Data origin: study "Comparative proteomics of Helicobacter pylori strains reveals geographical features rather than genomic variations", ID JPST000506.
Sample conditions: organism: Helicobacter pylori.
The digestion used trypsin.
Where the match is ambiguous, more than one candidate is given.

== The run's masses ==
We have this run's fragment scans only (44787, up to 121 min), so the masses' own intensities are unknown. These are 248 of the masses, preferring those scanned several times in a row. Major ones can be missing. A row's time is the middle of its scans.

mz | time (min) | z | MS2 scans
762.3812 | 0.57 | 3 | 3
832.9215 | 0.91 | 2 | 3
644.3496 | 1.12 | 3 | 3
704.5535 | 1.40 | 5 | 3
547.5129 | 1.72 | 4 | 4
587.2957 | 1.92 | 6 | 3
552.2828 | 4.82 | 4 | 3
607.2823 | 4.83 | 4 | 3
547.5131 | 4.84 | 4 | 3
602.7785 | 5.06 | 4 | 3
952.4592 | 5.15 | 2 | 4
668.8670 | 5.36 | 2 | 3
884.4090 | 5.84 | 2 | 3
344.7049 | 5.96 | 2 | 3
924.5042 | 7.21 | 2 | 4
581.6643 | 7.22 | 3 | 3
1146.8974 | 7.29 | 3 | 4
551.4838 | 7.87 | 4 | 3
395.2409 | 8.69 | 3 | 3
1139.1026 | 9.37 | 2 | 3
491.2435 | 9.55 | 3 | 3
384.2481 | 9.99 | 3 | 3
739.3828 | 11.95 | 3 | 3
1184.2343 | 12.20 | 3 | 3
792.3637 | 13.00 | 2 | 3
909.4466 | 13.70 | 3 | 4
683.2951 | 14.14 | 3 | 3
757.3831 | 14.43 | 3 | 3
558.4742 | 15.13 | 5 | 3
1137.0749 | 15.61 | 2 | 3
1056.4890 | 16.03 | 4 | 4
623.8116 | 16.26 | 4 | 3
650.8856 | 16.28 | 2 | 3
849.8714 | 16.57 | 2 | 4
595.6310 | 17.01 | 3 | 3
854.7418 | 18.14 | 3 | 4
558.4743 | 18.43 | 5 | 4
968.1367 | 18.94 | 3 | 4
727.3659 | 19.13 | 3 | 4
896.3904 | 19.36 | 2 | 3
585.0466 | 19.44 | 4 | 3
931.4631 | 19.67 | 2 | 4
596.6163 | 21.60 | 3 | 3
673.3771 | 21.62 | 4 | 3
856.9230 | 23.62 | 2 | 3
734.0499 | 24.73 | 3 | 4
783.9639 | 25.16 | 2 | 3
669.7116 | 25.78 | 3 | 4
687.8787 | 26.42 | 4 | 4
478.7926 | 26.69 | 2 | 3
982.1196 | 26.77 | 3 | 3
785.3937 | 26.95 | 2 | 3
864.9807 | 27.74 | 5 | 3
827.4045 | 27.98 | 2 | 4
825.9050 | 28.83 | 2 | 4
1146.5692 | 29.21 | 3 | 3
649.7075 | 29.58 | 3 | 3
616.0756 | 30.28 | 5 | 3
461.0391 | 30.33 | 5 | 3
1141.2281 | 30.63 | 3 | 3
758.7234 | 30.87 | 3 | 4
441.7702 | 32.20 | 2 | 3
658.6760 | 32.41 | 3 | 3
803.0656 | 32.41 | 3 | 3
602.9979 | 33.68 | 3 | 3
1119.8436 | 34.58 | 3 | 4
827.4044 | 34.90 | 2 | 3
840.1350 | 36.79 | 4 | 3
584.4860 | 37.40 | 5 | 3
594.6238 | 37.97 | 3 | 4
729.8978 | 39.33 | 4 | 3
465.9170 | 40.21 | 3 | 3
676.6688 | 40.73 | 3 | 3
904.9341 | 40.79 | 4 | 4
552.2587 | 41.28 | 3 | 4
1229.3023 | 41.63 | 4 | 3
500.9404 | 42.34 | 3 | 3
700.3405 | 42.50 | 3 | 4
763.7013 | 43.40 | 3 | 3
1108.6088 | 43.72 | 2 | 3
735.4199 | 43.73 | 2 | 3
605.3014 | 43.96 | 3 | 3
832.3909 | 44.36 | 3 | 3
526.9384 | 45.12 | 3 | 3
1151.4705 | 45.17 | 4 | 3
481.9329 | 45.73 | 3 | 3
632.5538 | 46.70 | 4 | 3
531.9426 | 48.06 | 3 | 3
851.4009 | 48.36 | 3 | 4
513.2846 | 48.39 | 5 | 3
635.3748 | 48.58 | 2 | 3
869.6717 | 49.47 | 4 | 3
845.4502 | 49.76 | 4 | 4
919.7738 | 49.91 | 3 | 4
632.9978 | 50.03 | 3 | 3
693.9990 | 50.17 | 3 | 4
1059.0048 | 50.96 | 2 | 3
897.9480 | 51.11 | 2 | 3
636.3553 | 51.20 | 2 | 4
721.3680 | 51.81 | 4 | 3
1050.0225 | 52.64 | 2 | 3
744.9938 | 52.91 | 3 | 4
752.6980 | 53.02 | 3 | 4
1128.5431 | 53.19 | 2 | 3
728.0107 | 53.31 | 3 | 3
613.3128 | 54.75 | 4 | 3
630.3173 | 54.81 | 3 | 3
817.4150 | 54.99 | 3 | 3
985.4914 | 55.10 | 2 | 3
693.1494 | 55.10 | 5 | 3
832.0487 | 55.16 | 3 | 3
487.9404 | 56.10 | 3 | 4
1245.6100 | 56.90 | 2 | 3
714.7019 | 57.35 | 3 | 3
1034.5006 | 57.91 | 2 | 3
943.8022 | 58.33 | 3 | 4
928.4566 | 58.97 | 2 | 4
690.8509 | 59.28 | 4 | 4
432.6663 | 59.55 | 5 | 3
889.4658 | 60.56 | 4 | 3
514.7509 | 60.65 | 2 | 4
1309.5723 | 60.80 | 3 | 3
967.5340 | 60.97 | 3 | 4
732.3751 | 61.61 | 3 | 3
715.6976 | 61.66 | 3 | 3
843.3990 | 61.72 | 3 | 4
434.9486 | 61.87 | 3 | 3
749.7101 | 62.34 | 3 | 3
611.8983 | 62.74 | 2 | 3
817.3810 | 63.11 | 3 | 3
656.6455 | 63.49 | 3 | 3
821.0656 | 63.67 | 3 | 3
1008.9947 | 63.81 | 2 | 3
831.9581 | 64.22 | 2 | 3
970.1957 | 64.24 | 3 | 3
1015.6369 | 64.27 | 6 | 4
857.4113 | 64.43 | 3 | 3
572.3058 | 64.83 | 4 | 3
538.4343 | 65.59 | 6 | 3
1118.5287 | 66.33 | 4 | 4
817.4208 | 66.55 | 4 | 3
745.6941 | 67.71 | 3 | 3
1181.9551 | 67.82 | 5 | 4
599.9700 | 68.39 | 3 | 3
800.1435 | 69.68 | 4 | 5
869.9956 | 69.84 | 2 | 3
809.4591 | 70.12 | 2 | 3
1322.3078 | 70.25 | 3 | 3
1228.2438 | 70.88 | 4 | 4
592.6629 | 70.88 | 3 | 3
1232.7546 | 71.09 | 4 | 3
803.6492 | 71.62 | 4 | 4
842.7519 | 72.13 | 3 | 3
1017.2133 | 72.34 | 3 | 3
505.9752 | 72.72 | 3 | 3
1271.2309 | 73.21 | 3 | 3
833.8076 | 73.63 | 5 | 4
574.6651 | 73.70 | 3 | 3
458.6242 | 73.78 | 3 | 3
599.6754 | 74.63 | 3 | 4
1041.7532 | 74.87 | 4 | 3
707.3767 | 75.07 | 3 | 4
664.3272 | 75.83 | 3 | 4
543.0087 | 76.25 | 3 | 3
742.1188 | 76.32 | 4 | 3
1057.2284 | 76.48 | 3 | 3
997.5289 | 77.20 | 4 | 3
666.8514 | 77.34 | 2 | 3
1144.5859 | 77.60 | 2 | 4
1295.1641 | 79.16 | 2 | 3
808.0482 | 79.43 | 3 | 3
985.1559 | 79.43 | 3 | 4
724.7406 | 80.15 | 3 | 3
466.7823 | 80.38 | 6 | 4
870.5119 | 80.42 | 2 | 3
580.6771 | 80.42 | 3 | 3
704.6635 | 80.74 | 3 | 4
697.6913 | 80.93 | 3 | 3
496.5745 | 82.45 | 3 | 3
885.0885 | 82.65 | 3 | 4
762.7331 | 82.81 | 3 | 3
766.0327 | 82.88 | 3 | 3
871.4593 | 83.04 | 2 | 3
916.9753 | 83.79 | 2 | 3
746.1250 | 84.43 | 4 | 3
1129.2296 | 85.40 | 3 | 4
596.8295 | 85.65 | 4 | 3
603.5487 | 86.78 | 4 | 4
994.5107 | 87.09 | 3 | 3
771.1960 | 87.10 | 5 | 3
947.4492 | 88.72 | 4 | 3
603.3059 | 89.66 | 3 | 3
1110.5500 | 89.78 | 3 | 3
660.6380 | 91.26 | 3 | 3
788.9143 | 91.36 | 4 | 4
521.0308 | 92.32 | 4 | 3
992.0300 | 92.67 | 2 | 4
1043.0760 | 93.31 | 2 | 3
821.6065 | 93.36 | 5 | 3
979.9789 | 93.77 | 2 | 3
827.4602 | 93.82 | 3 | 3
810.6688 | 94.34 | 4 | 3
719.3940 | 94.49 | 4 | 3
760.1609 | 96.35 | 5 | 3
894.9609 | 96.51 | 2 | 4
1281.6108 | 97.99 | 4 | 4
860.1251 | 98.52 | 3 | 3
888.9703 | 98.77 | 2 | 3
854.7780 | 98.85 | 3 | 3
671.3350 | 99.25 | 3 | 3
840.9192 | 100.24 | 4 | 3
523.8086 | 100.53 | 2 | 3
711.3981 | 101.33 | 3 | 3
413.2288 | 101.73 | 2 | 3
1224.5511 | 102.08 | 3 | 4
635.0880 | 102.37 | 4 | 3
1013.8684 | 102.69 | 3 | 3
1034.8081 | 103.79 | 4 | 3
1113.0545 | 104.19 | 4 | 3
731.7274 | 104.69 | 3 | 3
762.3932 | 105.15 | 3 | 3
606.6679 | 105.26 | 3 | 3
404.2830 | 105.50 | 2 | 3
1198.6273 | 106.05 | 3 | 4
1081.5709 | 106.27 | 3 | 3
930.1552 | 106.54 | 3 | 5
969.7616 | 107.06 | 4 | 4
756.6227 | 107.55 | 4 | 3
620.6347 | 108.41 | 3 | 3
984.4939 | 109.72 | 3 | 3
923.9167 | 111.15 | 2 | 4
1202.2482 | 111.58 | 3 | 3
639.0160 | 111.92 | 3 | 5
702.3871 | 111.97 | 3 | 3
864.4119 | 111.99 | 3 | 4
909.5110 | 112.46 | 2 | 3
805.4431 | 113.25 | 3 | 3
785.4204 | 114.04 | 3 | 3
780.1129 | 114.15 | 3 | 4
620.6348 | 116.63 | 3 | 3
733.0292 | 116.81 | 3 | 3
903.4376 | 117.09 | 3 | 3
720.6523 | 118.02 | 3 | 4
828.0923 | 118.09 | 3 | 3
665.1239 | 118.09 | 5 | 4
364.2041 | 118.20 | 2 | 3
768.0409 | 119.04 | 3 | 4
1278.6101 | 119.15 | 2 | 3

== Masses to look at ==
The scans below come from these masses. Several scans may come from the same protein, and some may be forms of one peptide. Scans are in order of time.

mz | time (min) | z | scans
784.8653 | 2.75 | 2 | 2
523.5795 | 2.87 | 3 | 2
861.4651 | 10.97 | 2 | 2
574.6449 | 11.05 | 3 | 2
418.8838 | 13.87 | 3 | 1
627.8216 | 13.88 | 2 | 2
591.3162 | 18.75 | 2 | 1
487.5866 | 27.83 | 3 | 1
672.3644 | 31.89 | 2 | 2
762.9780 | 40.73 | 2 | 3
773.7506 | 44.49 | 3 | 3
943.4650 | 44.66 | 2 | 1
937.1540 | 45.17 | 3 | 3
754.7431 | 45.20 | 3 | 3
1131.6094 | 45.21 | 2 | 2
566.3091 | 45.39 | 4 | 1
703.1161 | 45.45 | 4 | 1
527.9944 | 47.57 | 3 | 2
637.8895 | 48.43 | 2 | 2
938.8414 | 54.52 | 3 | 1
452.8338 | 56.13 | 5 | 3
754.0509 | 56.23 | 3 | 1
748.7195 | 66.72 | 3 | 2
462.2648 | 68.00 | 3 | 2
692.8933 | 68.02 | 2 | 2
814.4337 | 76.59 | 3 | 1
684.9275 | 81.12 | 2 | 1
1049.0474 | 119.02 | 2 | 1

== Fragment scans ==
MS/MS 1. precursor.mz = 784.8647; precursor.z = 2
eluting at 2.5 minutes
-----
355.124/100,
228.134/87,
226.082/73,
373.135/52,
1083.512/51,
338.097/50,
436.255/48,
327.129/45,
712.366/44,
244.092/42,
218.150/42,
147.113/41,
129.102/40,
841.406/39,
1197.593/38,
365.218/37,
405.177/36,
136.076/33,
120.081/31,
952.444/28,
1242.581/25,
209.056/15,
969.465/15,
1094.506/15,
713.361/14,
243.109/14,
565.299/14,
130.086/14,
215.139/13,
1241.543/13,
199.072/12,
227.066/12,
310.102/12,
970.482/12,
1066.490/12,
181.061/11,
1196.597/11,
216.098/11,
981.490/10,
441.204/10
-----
Fragment matches: y1 +K 147.113, y2 +A 218.150, y3 +F 365.218, y4 +A 436.255, y5 +E 565.299, y6 +F 712.366, y7 +E 841.406, y8 +Q 969.465, y9 +N 1083.512, y10 +L 1196.597, b2 +EN 244.092, b3 +E 373.135, y1-H2O 129.102, y1-NH3 130.086, y8-NH3 952.444, y9-NH3 1066.490, b2-H2O 226.082, b2-NH3 227.066, b3-H2O 355.124, a2 216.098, LN internal 228.134, NQ internal 243.109, QEF internal 405.177, immonium F 120.081
Sequences that fit:
1. ENELNQEFEAFAK	0.99

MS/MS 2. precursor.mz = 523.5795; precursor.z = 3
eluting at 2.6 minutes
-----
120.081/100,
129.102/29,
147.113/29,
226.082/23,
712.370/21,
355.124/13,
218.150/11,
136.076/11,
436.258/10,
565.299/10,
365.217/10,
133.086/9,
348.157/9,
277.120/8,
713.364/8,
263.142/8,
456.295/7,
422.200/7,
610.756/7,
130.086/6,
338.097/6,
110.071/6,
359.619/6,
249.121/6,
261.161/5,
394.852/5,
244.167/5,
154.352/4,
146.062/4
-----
The same neutral mass as scan 1, at another charge and at about the same time. The peaks in common include that scan's y1, y2, y3, y4, y5 and y6.
Fragment matches: y1 +K 147.113, y2 +A 218.150, y3 +F 365.217, y4 +A 436.258, y5 +E 565.299, y6 +F 712.370, y1-H2O 129.102, y1-NH3 130.086, b2-H2O 226.082, b3-H2O 355.124, EF-CO internal 249.121, EF internal 277.120, FEA internal 348.157, immonium F 120.081
Sequences that fit:
1. ENELNQEFEAFAK	0.99

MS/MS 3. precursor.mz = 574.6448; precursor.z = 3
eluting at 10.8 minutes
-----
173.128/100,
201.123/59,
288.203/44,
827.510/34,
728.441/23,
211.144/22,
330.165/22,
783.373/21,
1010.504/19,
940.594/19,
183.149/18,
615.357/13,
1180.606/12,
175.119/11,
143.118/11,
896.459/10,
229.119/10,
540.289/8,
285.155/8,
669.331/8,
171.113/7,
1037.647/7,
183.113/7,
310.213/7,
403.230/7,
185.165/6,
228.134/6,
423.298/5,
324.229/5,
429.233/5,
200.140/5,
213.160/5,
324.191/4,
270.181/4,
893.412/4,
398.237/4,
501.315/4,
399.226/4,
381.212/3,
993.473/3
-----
Fragment matches: y1 +R 175.119, y2 +I 288.203, y3 +D 403.230, y4 +H 540.289, y5 +E 669.331, y6 +N 783.373, y7 +L 896.459, y8 +N 1010.504, y10 +GI 1180.606, b2 +SL 201.123, b3 +E 330.165, b4 +V 429.233, y8-NH3 993.473, b2-H2O 183.113, a2 173.128, LG-CO internal 143.118, LG internal 171.113, VL-CO internal 185.165, IN-CO internal 200.140, VL internal 213.160, IN internal 228.134, EV internal 229.119, VLG internal 270.181, GIN internal 285.155, LGIN internal 398.237, EVLG internal 399.226
Sequences that fit:
1. SLEVLGINLNEHDIR	0.99

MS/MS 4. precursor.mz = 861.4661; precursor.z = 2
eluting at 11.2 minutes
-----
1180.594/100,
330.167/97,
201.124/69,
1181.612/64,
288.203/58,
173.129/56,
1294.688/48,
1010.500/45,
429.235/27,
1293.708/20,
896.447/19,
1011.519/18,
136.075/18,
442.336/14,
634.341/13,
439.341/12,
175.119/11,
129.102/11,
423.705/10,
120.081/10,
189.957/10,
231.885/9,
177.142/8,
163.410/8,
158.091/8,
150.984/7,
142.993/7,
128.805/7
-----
The same neutral mass as scan 3, in a different charge state and at about the same time. Recurring here: scan 3's b2, b3, b4, y1, y2 and y8.
Fragment matches: y1 +R 175.119, y2 +I 288.203, y8 1010.500, y11 +LGI 1293.708, b2 +SL 201.124, b3 +E 330.167, b4 +V 429.235, y1-NH3 158.091, a2 173.129
Sequences that fit:
1. SLEVLGINLNEHDIR	0.99

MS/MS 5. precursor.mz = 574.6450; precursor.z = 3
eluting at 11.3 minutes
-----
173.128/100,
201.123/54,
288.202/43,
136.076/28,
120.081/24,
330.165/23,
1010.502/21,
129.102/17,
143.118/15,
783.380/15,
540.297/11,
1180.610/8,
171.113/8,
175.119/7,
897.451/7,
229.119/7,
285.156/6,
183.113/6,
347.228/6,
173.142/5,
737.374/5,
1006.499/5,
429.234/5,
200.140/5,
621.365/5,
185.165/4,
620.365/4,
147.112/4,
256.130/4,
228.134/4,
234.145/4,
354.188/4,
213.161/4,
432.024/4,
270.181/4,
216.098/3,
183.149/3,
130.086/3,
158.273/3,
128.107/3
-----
Same precursor as scan 3. Shared peaks include that scan's b2, b3, b4, y1, y2, y6, y8 and y10.
Fragment matches: y1 +R 175.119, y2 +I 288.202, y6 783.380, y8 +NL 1010.502, y10 +GI 1180.610, b2 +SL 201.123, b3 +E 330.165, b4 +V 429.234, b2-H2O 183.113, a2 173.128, LG-CO internal 143.118, LG internal 171.113, VL-CO internal 185.165, IN-CO internal 200.140, VL internal 213.161, IN internal 228.134, EV internal 229.119, VLG internal 270.181, GIN internal 285.156
Sequences that fit:
1. SLEVLGINLNEHDIR	0.99

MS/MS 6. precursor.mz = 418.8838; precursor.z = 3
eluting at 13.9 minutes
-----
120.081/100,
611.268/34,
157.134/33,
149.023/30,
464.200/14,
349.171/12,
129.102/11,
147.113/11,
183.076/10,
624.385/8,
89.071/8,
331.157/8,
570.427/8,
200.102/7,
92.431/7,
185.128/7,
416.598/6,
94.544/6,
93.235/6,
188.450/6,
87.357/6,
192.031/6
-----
Fragment matches: y1 +K 147.113, y3 +SD 349.171, y4 +D 464.200, y5 +F 611.268, b2 +AL 185.128, y1-H2O 129.102, a2 157.134, AQ internal 200.102, immonium F 120.081
Sequences that fit:
1. ALAQFLFDSDK	0.99

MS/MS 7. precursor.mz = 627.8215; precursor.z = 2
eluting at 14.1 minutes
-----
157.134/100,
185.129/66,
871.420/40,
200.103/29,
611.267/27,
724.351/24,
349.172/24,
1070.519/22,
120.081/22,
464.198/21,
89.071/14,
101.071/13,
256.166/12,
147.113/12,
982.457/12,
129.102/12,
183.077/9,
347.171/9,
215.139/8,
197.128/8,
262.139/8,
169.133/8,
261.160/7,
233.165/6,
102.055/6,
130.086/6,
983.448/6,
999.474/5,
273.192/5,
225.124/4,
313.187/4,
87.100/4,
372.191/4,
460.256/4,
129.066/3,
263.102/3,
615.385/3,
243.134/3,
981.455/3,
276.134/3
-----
The same neutral mass as scan 6, at another charge and at about the same time. Recurring here: that scan's b2, y1, y3, y4 and y5.
Fragment matches: y1 +K 147.113, y2 +D 262.139, y3 +S 349.172, y4 +D 464.198, y5 +F 611.267, y6 +L 724.351, y7 +F 871.420, y8 +Q 999.474, y9 +A 1070.519, b2 +AL 185.129, b3 +A 256.166, y1-H2O 129.102, y1-NH3 130.086, y8-NH3 982.457, a2 157.134, AQ internal 200.103, FL-CO internal 233.165, FL internal 261.160, FD internal 263.102, QF internal 276.134, LAQ internal 313.187, AQF internal 347.171, LAQF internal 460.256, immonium Q 101.071, immonium F 120.081
Sequences that fit:
1. ALAQFLFDSDK	0.99

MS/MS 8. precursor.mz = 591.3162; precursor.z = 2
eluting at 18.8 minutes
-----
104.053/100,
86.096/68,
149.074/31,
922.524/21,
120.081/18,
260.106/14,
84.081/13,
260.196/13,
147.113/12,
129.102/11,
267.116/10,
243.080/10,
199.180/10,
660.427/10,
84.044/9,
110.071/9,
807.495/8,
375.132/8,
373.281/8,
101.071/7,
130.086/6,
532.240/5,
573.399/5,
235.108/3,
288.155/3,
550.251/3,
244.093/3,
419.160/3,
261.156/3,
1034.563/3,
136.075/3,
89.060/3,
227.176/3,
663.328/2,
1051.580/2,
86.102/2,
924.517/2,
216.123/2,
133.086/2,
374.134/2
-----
Fragment matches: y1 +K 147.113, y2 +L 260.196, y3 +L 373.281, y5 +SL 573.399, y6 +S 660.427, y7 +F 807.495, y8 +D 922.524, b2 +MQ 260.106, b3 +D 375.132, y1-H2O 129.102, y1-NH3 130.086, b2-NH3 243.080, LL-CO internal 199.180, LL internal 227.176, FS internal 235.108, QD internal 244.093, SSL internal 288.155, immonium Q-NH3 84.044, immonium K-NH3 84.081, immonium L/I 86.096, immonium Q 101.071, immonium M 104.053, immonium F 120.081
Sequences that fit:
1. MQDFSSLLLK	0.99

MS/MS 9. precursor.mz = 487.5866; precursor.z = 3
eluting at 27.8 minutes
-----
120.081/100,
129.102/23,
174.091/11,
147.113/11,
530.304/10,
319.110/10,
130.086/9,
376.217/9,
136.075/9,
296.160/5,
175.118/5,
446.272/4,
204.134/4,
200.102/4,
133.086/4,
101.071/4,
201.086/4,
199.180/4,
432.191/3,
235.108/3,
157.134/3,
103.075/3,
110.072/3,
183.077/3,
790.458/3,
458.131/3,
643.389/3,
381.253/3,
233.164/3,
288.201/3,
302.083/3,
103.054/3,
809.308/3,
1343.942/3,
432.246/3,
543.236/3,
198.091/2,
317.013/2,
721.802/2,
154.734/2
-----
Fragment matches: no ion series assigned
Sequences that fit: unassigned

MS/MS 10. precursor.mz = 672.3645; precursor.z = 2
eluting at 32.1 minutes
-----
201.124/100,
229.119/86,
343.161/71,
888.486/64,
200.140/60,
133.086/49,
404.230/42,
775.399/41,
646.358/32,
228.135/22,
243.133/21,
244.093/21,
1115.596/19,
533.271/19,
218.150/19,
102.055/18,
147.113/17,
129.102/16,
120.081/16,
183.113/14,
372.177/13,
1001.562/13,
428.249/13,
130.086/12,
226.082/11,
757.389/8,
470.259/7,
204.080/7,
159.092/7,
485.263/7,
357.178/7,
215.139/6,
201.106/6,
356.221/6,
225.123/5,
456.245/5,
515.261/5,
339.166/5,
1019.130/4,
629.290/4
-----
Fragment matches: y1 +K 147.113, y2 +A 218.150, y3 +W 404.230, y4 +E 533.271, y5 +I 646.358, y6 +E 775.399, y7 +L 888.486, y8 +I 1001.562, b2 +VE 229.119, b3 +N 343.161, b4 +I 456.245, y1-H2O 129.102, y1-NH3 130.086, y2-H2O 200.140, y4-H2O 515.261, y6-H2O 757.389, a2 201.124, a4 428.249, LE-CO internal 215.139, LE-H2O internal 225.123, EN-H2O internal 226.082, NI internal 228.135, LE internal 243.133, EN internal 244.093, ENI-H2O internal 339.166, ILE internal 356.221, ENI internal 357.178, EIE internal 372.177, ENIL internal 470.259, LEIE internal 485.263, immonium E 102.055, immonium W 159.092
Sequences that fit:
1. VENILEIEWAK	0.99

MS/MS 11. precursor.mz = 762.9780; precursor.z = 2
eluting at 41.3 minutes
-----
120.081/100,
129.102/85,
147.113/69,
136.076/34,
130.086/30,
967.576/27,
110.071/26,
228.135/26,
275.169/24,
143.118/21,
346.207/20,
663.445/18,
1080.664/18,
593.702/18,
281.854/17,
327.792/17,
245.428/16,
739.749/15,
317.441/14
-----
Fragment matches: y1 +K 147.113, y3 +GA 275.169, y4 +A 346.207, b9 967.576, b10 +L 1080.664, y1-H2O 129.102, y1-NH3 130.086
Sequences that fit:
1. RVVALDLSLLVAGAK	0.90

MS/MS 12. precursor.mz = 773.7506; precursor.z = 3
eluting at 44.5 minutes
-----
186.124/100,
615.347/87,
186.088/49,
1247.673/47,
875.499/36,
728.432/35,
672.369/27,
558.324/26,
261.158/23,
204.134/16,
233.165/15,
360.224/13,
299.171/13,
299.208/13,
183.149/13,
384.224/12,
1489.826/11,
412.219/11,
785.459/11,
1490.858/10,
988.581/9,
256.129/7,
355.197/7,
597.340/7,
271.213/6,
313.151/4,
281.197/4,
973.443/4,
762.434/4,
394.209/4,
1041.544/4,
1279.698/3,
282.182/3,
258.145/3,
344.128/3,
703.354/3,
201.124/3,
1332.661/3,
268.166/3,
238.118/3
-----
Fragment matches: y2 +GK 204.134, y4 +GV 360.224, y6 +PT 558.324, y7 +G 615.347, y8 +L 728.432, y9 +F 875.499, y10 +L 988.581, y13 +GSF 1279.698, y15 +PI 1489.826, b2 +(cam)-AG 186.088, b3 +L 299.171, y2-H2O 186.124, y7-H2O 597.340, LS internal 201.124, FL-CO internal 233.165, GPT-H2O internal 238.118, GPT internal 256.129, GLS internal 258.145, FL internal 261.158, PIG internal 268.166, GPTG internal 313.151, PIGS internal 355.197, PTGVG internal 412.219
Sequences that fit:
1. (cam)-AGLSDSNKPIGSFLFLGPTGVGK	0.70

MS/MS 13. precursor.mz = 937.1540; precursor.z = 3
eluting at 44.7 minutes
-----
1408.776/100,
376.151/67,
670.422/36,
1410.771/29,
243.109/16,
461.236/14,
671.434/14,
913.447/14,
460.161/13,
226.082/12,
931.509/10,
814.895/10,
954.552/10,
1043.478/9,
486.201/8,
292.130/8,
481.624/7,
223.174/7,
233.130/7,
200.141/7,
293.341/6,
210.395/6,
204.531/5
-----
Fragment matches: y6 670.422, y8 +FH 954.552, y14 1408.776, b2 +NQ 243.109, b4 +GC(cam) 460.161, b8 913.447, b2-NH3 226.082, PYD internal 376.151
Sequences that fit:
1. NQGC(cam)LVIQPYDIPAGAGTFHPATLLR	0.60

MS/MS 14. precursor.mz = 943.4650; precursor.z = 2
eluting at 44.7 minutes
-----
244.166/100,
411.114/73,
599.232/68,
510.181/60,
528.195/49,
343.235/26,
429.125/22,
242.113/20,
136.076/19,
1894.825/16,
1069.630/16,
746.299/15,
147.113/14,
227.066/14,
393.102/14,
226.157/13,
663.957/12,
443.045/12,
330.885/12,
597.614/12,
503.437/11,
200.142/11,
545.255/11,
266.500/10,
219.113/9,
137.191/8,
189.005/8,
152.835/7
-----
Fragment matches: y1 +K 147.113, y2 +P 244.166, y3 +V 343.235, b2 +EN(-nh3) 227.066, b4 +DS 429.125, b5 +V 528.195, b6 +A 599.232, b7 +F 746.299, y2-H2O 226.157, b4-H2O 411.114, b5-H2O 510.181, AF internal 219.113
Sequences that fit:
1. EN(-nh3)DSVAFVVENNEIVPK	0.70

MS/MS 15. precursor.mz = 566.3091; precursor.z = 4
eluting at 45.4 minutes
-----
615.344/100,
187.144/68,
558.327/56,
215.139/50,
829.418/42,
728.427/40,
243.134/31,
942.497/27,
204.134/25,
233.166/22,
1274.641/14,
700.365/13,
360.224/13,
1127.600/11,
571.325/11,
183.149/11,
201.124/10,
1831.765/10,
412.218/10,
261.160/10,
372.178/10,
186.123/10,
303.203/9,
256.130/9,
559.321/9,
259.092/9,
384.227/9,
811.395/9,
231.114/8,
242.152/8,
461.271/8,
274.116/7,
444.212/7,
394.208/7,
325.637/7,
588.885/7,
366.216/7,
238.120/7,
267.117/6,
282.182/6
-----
Fragment matches: y2 +GK 204.134, y3 +V 303.203, y4 +G 360.224, y5 +T 461.271, y6 +P 558.327, y7 +G 615.344, y8 +L 728.427, b3 +AGL 242.152, b5 +SD 444.212, b13 1274.641, y2-H2O 186.123, y11-H2O++ 559.321, GPT-H2O internal 238.120, GPT internal 256.130, PTGVG internal 412.218
Sequences that fit:
1. AGLSDSNKPIGSFLFLGPTGVGK	0.90

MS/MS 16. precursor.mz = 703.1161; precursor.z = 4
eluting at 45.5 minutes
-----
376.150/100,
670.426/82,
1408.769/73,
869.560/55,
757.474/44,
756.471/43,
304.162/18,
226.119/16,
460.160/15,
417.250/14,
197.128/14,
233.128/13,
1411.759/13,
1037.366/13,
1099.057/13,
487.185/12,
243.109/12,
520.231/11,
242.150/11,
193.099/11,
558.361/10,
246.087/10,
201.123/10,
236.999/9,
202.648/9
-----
Fragment matches: y6 670.426, y14 1408.769, b2 +NQ 243.109, b4 +GC(cam) 460.160, PAG internal 226.119, PYD internal 376.150
Sequences that fit:
1. NQGC(cam)LVIQPYDIPAGAGTFHPATLLR	0.60

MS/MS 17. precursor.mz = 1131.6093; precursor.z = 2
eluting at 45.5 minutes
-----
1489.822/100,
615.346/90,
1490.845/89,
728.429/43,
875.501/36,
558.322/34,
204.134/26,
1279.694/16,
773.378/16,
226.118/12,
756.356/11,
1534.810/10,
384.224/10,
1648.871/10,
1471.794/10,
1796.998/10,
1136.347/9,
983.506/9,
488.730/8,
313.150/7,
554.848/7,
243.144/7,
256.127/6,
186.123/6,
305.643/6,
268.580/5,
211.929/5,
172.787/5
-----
Same neutral mass as scan 15, at another charge and at about the same time. Shared peaks include scan 15's y2, y6, y7 and y8.
Fragment matches: y2 +GK 204.134, y6 558.322, y7 +G 615.346, y8 +L 728.429, y9 +F 875.501, y13 1279.694, y15 +PI 1489.822, b8 773.378, b10 +PI 983.506, b15 1534.810, y2-H2O 186.123, b8-NH3 756.356, NK internal 243.144, GPT internal 256.127, GPTG internal 313.150
Sequences that fit:
1. AGLSDSNKPIGSFLFLGPTGVGK	0.90

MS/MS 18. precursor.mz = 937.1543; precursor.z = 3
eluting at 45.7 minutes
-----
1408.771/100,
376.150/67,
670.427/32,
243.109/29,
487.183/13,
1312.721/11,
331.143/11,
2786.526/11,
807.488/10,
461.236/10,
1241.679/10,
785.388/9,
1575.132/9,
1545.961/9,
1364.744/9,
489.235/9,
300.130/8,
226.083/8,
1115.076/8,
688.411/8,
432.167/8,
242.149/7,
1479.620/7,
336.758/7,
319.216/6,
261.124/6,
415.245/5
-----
Fragment matches: y6 670.427, y7 +H 807.488, y14 1408.771, b2 +NQ 243.109, b3 +G 300.130, b2-NH3 226.083, IQ internal 242.149, PY internal 261.124, GC(cam)L internal 331.143, PYD internal 376.150, PYDI internal 489.235
Sequences that fit:
1. NQGC(cam)LVIQPYDIPAGAGTFHPATLLR	0.60

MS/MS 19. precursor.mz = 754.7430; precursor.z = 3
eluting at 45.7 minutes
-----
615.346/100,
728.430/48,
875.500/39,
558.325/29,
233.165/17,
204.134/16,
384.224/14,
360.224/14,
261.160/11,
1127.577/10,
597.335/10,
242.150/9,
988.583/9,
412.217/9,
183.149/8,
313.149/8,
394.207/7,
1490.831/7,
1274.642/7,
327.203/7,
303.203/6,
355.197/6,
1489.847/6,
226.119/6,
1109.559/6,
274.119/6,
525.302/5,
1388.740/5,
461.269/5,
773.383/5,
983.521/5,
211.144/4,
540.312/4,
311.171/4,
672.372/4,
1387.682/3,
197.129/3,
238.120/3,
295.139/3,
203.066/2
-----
The same neutral mass as scan 15, in a different charge state and at about the same time. The peaks in common include that scan's b13, y2, y3, y4, y5, y6, y7 and y8.
Fragment matches: y2 +GK 204.134, y3 +V 303.203, y4 +G 360.224, y5 +T 461.269, y6 +P 558.325, y7 +G 615.346, y8 +L 728.430, y9 +F 875.500, y10 +L 988.583, y15 1489.847, b3 +AGL 242.150, b8 773.383, b10 +PI 983.521, b12 +GS 1127.577, b13 +F 1274.642, y6-H2O 540.312, y7-H2O 597.335, b4-H2O 311.171, b12-H2O 1109.559, PI-CO internal 183.149, SD internal 203.066, PI internal 211.144, FL-CO internal 233.165, FL internal 261.160, GPTG internal 313.149, PIGS internal 355.197, PTGVG internal 412.217
Sequences that fit:
1. AGLSDSNKPIGSFLFLGPTGVGK	0.99

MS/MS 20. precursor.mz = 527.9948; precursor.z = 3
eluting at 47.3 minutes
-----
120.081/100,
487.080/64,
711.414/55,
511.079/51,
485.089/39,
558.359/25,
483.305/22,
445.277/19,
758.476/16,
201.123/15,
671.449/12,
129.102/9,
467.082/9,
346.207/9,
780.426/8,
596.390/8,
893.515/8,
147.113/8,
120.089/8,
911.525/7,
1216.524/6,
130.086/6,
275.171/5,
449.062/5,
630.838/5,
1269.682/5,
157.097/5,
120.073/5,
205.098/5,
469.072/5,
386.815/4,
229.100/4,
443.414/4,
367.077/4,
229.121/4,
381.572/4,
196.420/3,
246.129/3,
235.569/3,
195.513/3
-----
Fragment matches: y1 +K 147.113, y3 +GA 275.171, y4 +A 346.207, y5 +V 445.277, y6 +L 558.359, y7 +L 671.449, y8 +S 758.476, b4 483.305, b5 +L 596.390, b6 +D 711.414, b8 +LS 911.525, y1-H2O 129.102, y1-NH3 130.086, y2-NH3 201.123, b8-H2O 893.515
Sequences that fit:
1. (carb)-RVIALDLSLLVAGAK	0.80

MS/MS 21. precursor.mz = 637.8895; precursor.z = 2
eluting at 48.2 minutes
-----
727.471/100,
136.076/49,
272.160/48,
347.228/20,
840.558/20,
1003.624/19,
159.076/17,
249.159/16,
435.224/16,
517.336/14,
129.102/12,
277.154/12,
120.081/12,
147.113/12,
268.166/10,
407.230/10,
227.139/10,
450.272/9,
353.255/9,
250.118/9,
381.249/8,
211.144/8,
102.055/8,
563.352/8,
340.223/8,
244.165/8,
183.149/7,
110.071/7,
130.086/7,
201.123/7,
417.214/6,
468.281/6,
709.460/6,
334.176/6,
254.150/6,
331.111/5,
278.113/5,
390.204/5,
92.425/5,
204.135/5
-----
Fragment matches: y1 +K 147.113, y3 +SL 347.228, y5 +GI 517.336, y7 +PL 727.471, y8 +I 840.558, y9 +Y 1003.624, b2 +TG 159.076, b3 +I 272.160, b4 +Y 435.224, y1-H2O 129.102, y1-NH3 130.086, y7-H2O 709.460, b3-H2O 254.150, b4-H2O 417.214, a3 244.165, a4 407.230, IP-CO internal 183.149, IS internal 201.123, IP internal 211.144, IY-CO internal 249.159, PLG internal 268.166, IY internal 277.154, GIY internal 334.176, IPLG internal 381.249, PLGIS internal 468.281, immonium Y 136.076
Sequences that fit:
1. TGIYIPLGISLK	0.99

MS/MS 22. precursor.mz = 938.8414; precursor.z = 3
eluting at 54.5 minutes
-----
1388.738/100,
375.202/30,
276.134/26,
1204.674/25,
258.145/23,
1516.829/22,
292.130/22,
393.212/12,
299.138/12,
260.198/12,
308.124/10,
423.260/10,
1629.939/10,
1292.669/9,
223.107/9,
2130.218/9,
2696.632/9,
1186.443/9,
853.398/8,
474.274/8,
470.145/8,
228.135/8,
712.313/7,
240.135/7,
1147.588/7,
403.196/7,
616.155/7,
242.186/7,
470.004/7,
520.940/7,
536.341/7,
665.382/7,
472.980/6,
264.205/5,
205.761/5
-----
Fragment matches: y2 +LK 260.198, y3 +Y 423.260, y4 +L 536.341, y5 +E 665.382, y10 1204.674, y12 +PS 1388.738, y13 +K 1516.829, y14 +I 1629.939, b3 +LGS 258.145, y2-H2O 242.186, b3-H2O 240.135, b4-H2O 403.196, QV internal 228.135, QF internal 276.134, YQ internal 292.130, PSN internal 299.138, GSY internal 308.124, FQV internal 375.202, FQVV internal 474.274
Sequences that fit:
1. LGSYYQFQVVIKPSPSNIQELYLK	0.90

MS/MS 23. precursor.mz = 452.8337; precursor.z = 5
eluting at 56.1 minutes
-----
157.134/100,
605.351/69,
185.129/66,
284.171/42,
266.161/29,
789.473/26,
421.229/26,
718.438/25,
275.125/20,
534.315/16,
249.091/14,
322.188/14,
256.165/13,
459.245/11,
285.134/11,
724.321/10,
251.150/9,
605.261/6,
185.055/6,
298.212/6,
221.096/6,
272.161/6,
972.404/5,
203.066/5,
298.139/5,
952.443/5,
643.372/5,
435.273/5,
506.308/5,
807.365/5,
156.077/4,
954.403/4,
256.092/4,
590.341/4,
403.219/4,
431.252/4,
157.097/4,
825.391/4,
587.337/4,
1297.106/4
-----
Fragment matches: y2 +HK 284.171, y3 +H 421.229, y4 +L 534.315, y5 +A 605.351, y6 +L 718.438, y7 +A 789.473, b2 +M(ox)T 249.091, b5 +DQL 605.261, b8 +HET 972.404, y2-H2O 266.161, y3-H2O 403.219, b7-CH4SO 807.365, b8-H2O 954.403, a2 221.096, AL-CO internal 157.134, DS-H2O internal 185.055, AL internal 185.129, DS internal 203.066, LH internal 251.150, ALA internal 256.165, SAL internal 272.161, HH internal 275.125, LAL internal 298.212, ALH internal 322.188, LALH internal 435.273, ALHH internal 459.245
Sequences that fit:
1. M(ox)TDQLHETLDSALALALHHK	0.45
2. M(ox)TDQLHETLDSAIALALHHK	0.45
The sequence fits with Ile and with Leu.

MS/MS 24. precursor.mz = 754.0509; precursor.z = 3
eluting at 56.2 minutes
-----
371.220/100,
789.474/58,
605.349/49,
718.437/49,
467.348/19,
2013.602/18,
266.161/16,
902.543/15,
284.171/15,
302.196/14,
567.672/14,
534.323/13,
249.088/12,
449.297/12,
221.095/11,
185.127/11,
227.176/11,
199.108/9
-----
Fragment matches: y2 +HK 284.171, y4 +LH 534.323, y5 +A 605.349, y6 +L 718.437, y7 +A 789.474, y8 +L 902.543, b2 +M(ox)T 249.088, y2-H2O 266.161, a2 221.095, AL internal 185.127
Sequences that fit:
1. M(ox)TDQLHETLDSALALALHHK	0.45
2. M(ox)TDQLHETLDSAIALALHHK	0.45
The sequence fits with Ile and with Leu.

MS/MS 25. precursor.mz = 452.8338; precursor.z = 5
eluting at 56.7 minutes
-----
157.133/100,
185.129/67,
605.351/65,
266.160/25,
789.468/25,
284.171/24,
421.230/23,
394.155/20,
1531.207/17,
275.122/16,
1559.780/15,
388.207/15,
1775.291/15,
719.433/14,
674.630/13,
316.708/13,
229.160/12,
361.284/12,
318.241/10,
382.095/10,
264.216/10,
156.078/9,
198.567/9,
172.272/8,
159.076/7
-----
Fragment matches: y2 +HK 284.171, y3 +H 421.230, y5 +AL 605.351, y7 +AL 789.468, y2-H2O 266.160, LHH internal 388.207
Sequences that fit:
1. M(ox)TDQLHETLDSALALALHHK	0.30
2. M(ox)TDQLHETLDSAIALALHHK	0.30
The sequence fits with Ile and with Leu.

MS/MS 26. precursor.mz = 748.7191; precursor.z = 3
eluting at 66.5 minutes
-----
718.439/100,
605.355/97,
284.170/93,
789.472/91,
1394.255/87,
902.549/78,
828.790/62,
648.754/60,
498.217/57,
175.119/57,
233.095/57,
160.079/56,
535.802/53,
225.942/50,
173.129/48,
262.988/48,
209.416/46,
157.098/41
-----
Fragment matches: y2 +HK 284.170, y5 +ALH 605.355, y6 +L 718.439, y7 +A 789.472, y8 +L 902.549, b2 +MT 233.095
Sequences that fit:
1. MTDQLHETLDSALALALHHK	0.45
2. MTDQLHETLDSAIALALHHK	0.45
The sequence fits with Ile and with Leu.

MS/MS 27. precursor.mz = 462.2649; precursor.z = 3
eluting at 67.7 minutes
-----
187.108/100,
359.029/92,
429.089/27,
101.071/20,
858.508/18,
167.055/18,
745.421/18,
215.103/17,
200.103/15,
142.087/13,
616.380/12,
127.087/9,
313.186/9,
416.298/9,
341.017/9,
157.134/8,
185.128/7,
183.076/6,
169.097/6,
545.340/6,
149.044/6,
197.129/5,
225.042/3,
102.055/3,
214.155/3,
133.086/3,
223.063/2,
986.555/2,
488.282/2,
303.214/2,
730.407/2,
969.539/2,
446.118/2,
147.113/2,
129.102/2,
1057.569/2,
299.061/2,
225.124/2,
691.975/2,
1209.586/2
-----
Fragment matches: y1 +K 147.113, y2 +R 303.214, y3 +L 416.298, y4 +E 545.340, y5 +A 616.380, y6 +E 745.421, y7 +L 858.508, y8 +Q 986.555, b2 +DV 215.103, y1-H2O 129.102, y8-NH3 969.539, a2 187.108, LA-CO internal 157.134, LA internal 185.128, AQ internal 200.103, LAQ internal 313.186, immonium Q 101.071, immonium E 102.055
Sequences that fit:
1. DVLAQLEAELRK	0.99

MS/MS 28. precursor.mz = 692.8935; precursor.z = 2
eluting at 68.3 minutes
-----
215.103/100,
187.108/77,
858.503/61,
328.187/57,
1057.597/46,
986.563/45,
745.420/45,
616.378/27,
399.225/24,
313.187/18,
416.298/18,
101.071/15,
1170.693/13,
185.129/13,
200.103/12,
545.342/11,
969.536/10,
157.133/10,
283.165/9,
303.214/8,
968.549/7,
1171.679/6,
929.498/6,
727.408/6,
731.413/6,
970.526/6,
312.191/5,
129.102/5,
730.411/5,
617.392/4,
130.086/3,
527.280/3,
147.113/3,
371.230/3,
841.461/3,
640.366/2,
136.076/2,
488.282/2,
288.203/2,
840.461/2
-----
Same neutral mass as scan 27, at another charge. Recurring here: that scan's y1, y2, y3, y4, y5, y6, y7 and y8.
Fragment matches: y1 +K 147.113, y2 +R 303.214, y3 +L 416.298, y4 +E 545.342, y5 +A 616.378, y6 +E 745.420, y7 +L 858.503, y8 +Q 986.563, y9 +A 1057.597, y10 +L 1170.693, b2 +DV 215.103, b3 +L 328.187, b4 +A 399.225, b5 +Q 527.280, b6 +L 640.366, y1-H2O 129.102, y1-NH3 130.086, y6-H2O 727.408, y8-H2O 968.549, y8-NH3 969.536, a2 187.108, a4 371.230, LA-CO internal 157.133, LA internal 185.129, AQ internal 200.103, LAQ internal 313.187, immonium Q 101.071
Sequences that fit:
1. DVLAQLEAELRK	0.99

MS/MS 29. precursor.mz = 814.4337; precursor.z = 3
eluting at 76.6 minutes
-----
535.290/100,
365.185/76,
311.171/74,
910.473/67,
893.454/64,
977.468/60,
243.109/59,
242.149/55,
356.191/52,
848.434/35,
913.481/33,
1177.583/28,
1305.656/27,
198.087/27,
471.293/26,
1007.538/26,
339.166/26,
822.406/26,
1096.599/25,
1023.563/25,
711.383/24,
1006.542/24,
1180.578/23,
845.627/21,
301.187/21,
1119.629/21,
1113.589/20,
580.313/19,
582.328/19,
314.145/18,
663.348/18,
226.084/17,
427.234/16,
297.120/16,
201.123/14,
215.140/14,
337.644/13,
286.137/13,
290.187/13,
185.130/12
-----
Fragment matches: y3 +M(ox)AK 365.185, y5 +GL 535.290, y6 +Q 663.348, y8 +NA 848.434, y9 +E 977.468, y11 +SL 1177.583, y12 +Q 1305.656, b2 +QN 243.109, b3 +I 356.191, b6 +QLN 711.383, b8 +QA 910.473, b9 +L 1023.563, y2-NH3 201.123, y3-CH4SO 301.187, y5-CH4SO 471.293, y11-CH4SO 1113.589, b2-NH3 226.084, b3-NH3 339.166, b5-NH3 580.313, b7-NH3 822.406, b8-NH3 893.454, b9-NH3 1006.542, b10-NH3 1119.629, AL internal 185.130, IQ internal 242.149, NQA internal 314.145, b9-NH3 isotope 1007.538
Sequences that fit:
1. QNIQLNQALIQSLENAQGLM(ox)AK	0.99

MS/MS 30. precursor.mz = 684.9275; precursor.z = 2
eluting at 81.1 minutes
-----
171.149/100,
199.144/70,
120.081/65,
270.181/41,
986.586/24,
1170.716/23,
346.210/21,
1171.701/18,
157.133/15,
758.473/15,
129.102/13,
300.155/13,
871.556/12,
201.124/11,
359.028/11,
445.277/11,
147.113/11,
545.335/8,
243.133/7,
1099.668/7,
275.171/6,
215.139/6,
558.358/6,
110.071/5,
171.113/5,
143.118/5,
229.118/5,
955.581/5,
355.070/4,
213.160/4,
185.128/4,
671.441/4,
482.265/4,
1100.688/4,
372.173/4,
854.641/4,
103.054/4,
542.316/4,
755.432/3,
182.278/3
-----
Relative to scan 11, this peptide measures about 156.10 Da lighter. Shared peaks include that scan's y1, y3 and y4.
Fragment matches: y1 +K 147.113, y3 +GA 275.171, y4 +A 346.210, y5 +V 445.277, y6 +L 558.358, y7 +L 671.441, y8 +S 758.473, y9 +L 871.556, y10 +D 986.586, y11 +L 1099.668, y12 +A 1170.716, b2 +VV 199.144, b3 +A 270.181, y1-H2O 129.102, y2-NH3 201.124, a2 171.149, VA-CO internal 143.118, AL-CO internal 157.133, VA internal 171.113, AL internal 185.128, LV internal 213.160, LD internal 229.118, ALD internal 300.155
Sequences that fit:
1. VVALDLSLLVAGAK	0.99

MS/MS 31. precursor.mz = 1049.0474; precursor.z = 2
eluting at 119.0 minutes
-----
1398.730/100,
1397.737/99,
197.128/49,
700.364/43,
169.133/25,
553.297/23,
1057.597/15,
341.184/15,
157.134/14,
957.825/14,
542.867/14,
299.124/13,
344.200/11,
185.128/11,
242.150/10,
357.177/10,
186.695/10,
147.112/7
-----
Fragment matches: y1 +K 147.112, y10 1057.597, y13 +PQD 1397.737, b2 +AL 185.128, b3 +G 242.150, b4 +D 357.177, b6 +PV 553.297, b7 +F 700.364, a2 157.134, PV-CO internal 169.133, PV internal 197.128, y13 isotope 1398.730
Sequences that fit:
1. ALGDPVFPQDALDAALQIDK	0.90

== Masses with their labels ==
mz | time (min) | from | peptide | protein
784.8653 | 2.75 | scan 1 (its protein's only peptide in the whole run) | ENELNQEFEAFAK | ATP F0F1 synthase subunit B (A0ABD7CD05) (rests on one peptide)
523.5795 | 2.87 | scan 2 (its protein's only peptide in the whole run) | ENELNQEFEAFAK | ATP F0F1 synthase subunit B (A0ABD7CD05) (rests on one peptide)
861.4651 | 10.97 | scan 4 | SLEVLGINLNEHDIR | glyQ
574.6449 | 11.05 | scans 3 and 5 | SLEVLGINLNEHDIR | glyQ
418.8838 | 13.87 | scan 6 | ALAQFLFDSDK | clpB
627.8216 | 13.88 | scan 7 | ALAQFLFDSDK | clpB
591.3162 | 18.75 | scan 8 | MQDFSSLLLK | glyQ
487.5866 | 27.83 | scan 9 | unlabelled | -
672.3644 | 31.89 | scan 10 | VENILEIEWAK | glyQ
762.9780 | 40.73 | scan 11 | RVVALDLSLLVAGAK | clpB
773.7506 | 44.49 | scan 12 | (cam)-AGLSDSNKPIGSFLFLGPTGVGK (uncertain) | clpB, if the peptide is right
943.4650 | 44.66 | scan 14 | EN(-nh3)DSVAFVVENNEIVPK (uncertain) | clpB, if the peptide is right
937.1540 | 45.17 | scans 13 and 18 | NQGC(cam)LVIQPYDIPAGAGTFHPATLLR (uncertain) | glyQ, if the peptide is right
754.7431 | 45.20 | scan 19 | AGLSDSNKPIGSFLFLGPTGVGK | clpB
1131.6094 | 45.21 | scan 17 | AGLSDSNKPIGSFLFLGPTGVGK | clpB
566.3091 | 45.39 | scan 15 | AGLSDSNKPIGSFLFLGPTGVGK | clpB
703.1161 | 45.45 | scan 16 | NQGC(cam)LVIQPYDIPAGAGTFHPATLLR (uncertain) | glyQ, if the peptide is right
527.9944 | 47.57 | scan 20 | (carb)-RVIALDLSLLVAGAK (uncertain) | a variant or close relative of clpB, if the peptide is right
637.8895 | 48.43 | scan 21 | TGIYIPLGISLK | Dentin sialophosphoprotein preproprotein (A0A6F8ESD7)
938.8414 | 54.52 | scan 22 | LGSYYQFQVVIKPSPSNIQELYLK | glyQ
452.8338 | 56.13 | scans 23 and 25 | M(ox)TDQLHETLDSALALALHHK (I or L uncertain) | clpB
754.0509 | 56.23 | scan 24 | M(ox)TDQLHETLDSALALALHHK (I or L uncertain) | clpB
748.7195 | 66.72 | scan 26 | MTDQLHETLDSALALALHHK (I or L uncertain) | clpB
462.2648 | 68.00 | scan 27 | DVLAQLEAELRK | Uncharacterized protein (A0AAE7P7T9)
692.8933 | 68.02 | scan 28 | DVLAQLEAELRK | Uncharacterized protein (A0AAE7P7T9)
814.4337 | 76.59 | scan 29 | QNIQLNQALIQSLENAQGLM(ox)AK | clpB
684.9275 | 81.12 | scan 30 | VVALDLSLLVAGAK | clpB
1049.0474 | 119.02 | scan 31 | ALGDPVFPQDALDAALQIDK | Uncharacterized protein (A0AAE7P7T9)

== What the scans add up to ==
- Scans 3, 4, 5, 8, 10 and 22: 4 peptides of Glycine--tRNA ligase alpha subunit (glyQ, P56453). These scans cover residues 1-10, 72-110 and 172-182 of its 303 residues. Scans 13, 16 and 18 may belong here too.
- Scans 6, 7, 11, 15, 17, 19, 23, 24, 26, 29 and 30: 6 peptides of Chaperone protein ClpB (clpB, Q9ZMH1). These scans cover residues 7-26, 81-102, 234-248, 589-611 and 617-627 of its 856 residues. Scans 12, 14, 20 and 25 may belong here too.
- Scans 27, 28 and 31: 2 peptides of Uncharacterized protein (HG562_03020, A0AAE7P7T9). These scans cover residues 112-131 and 149-160 of its 175 residues.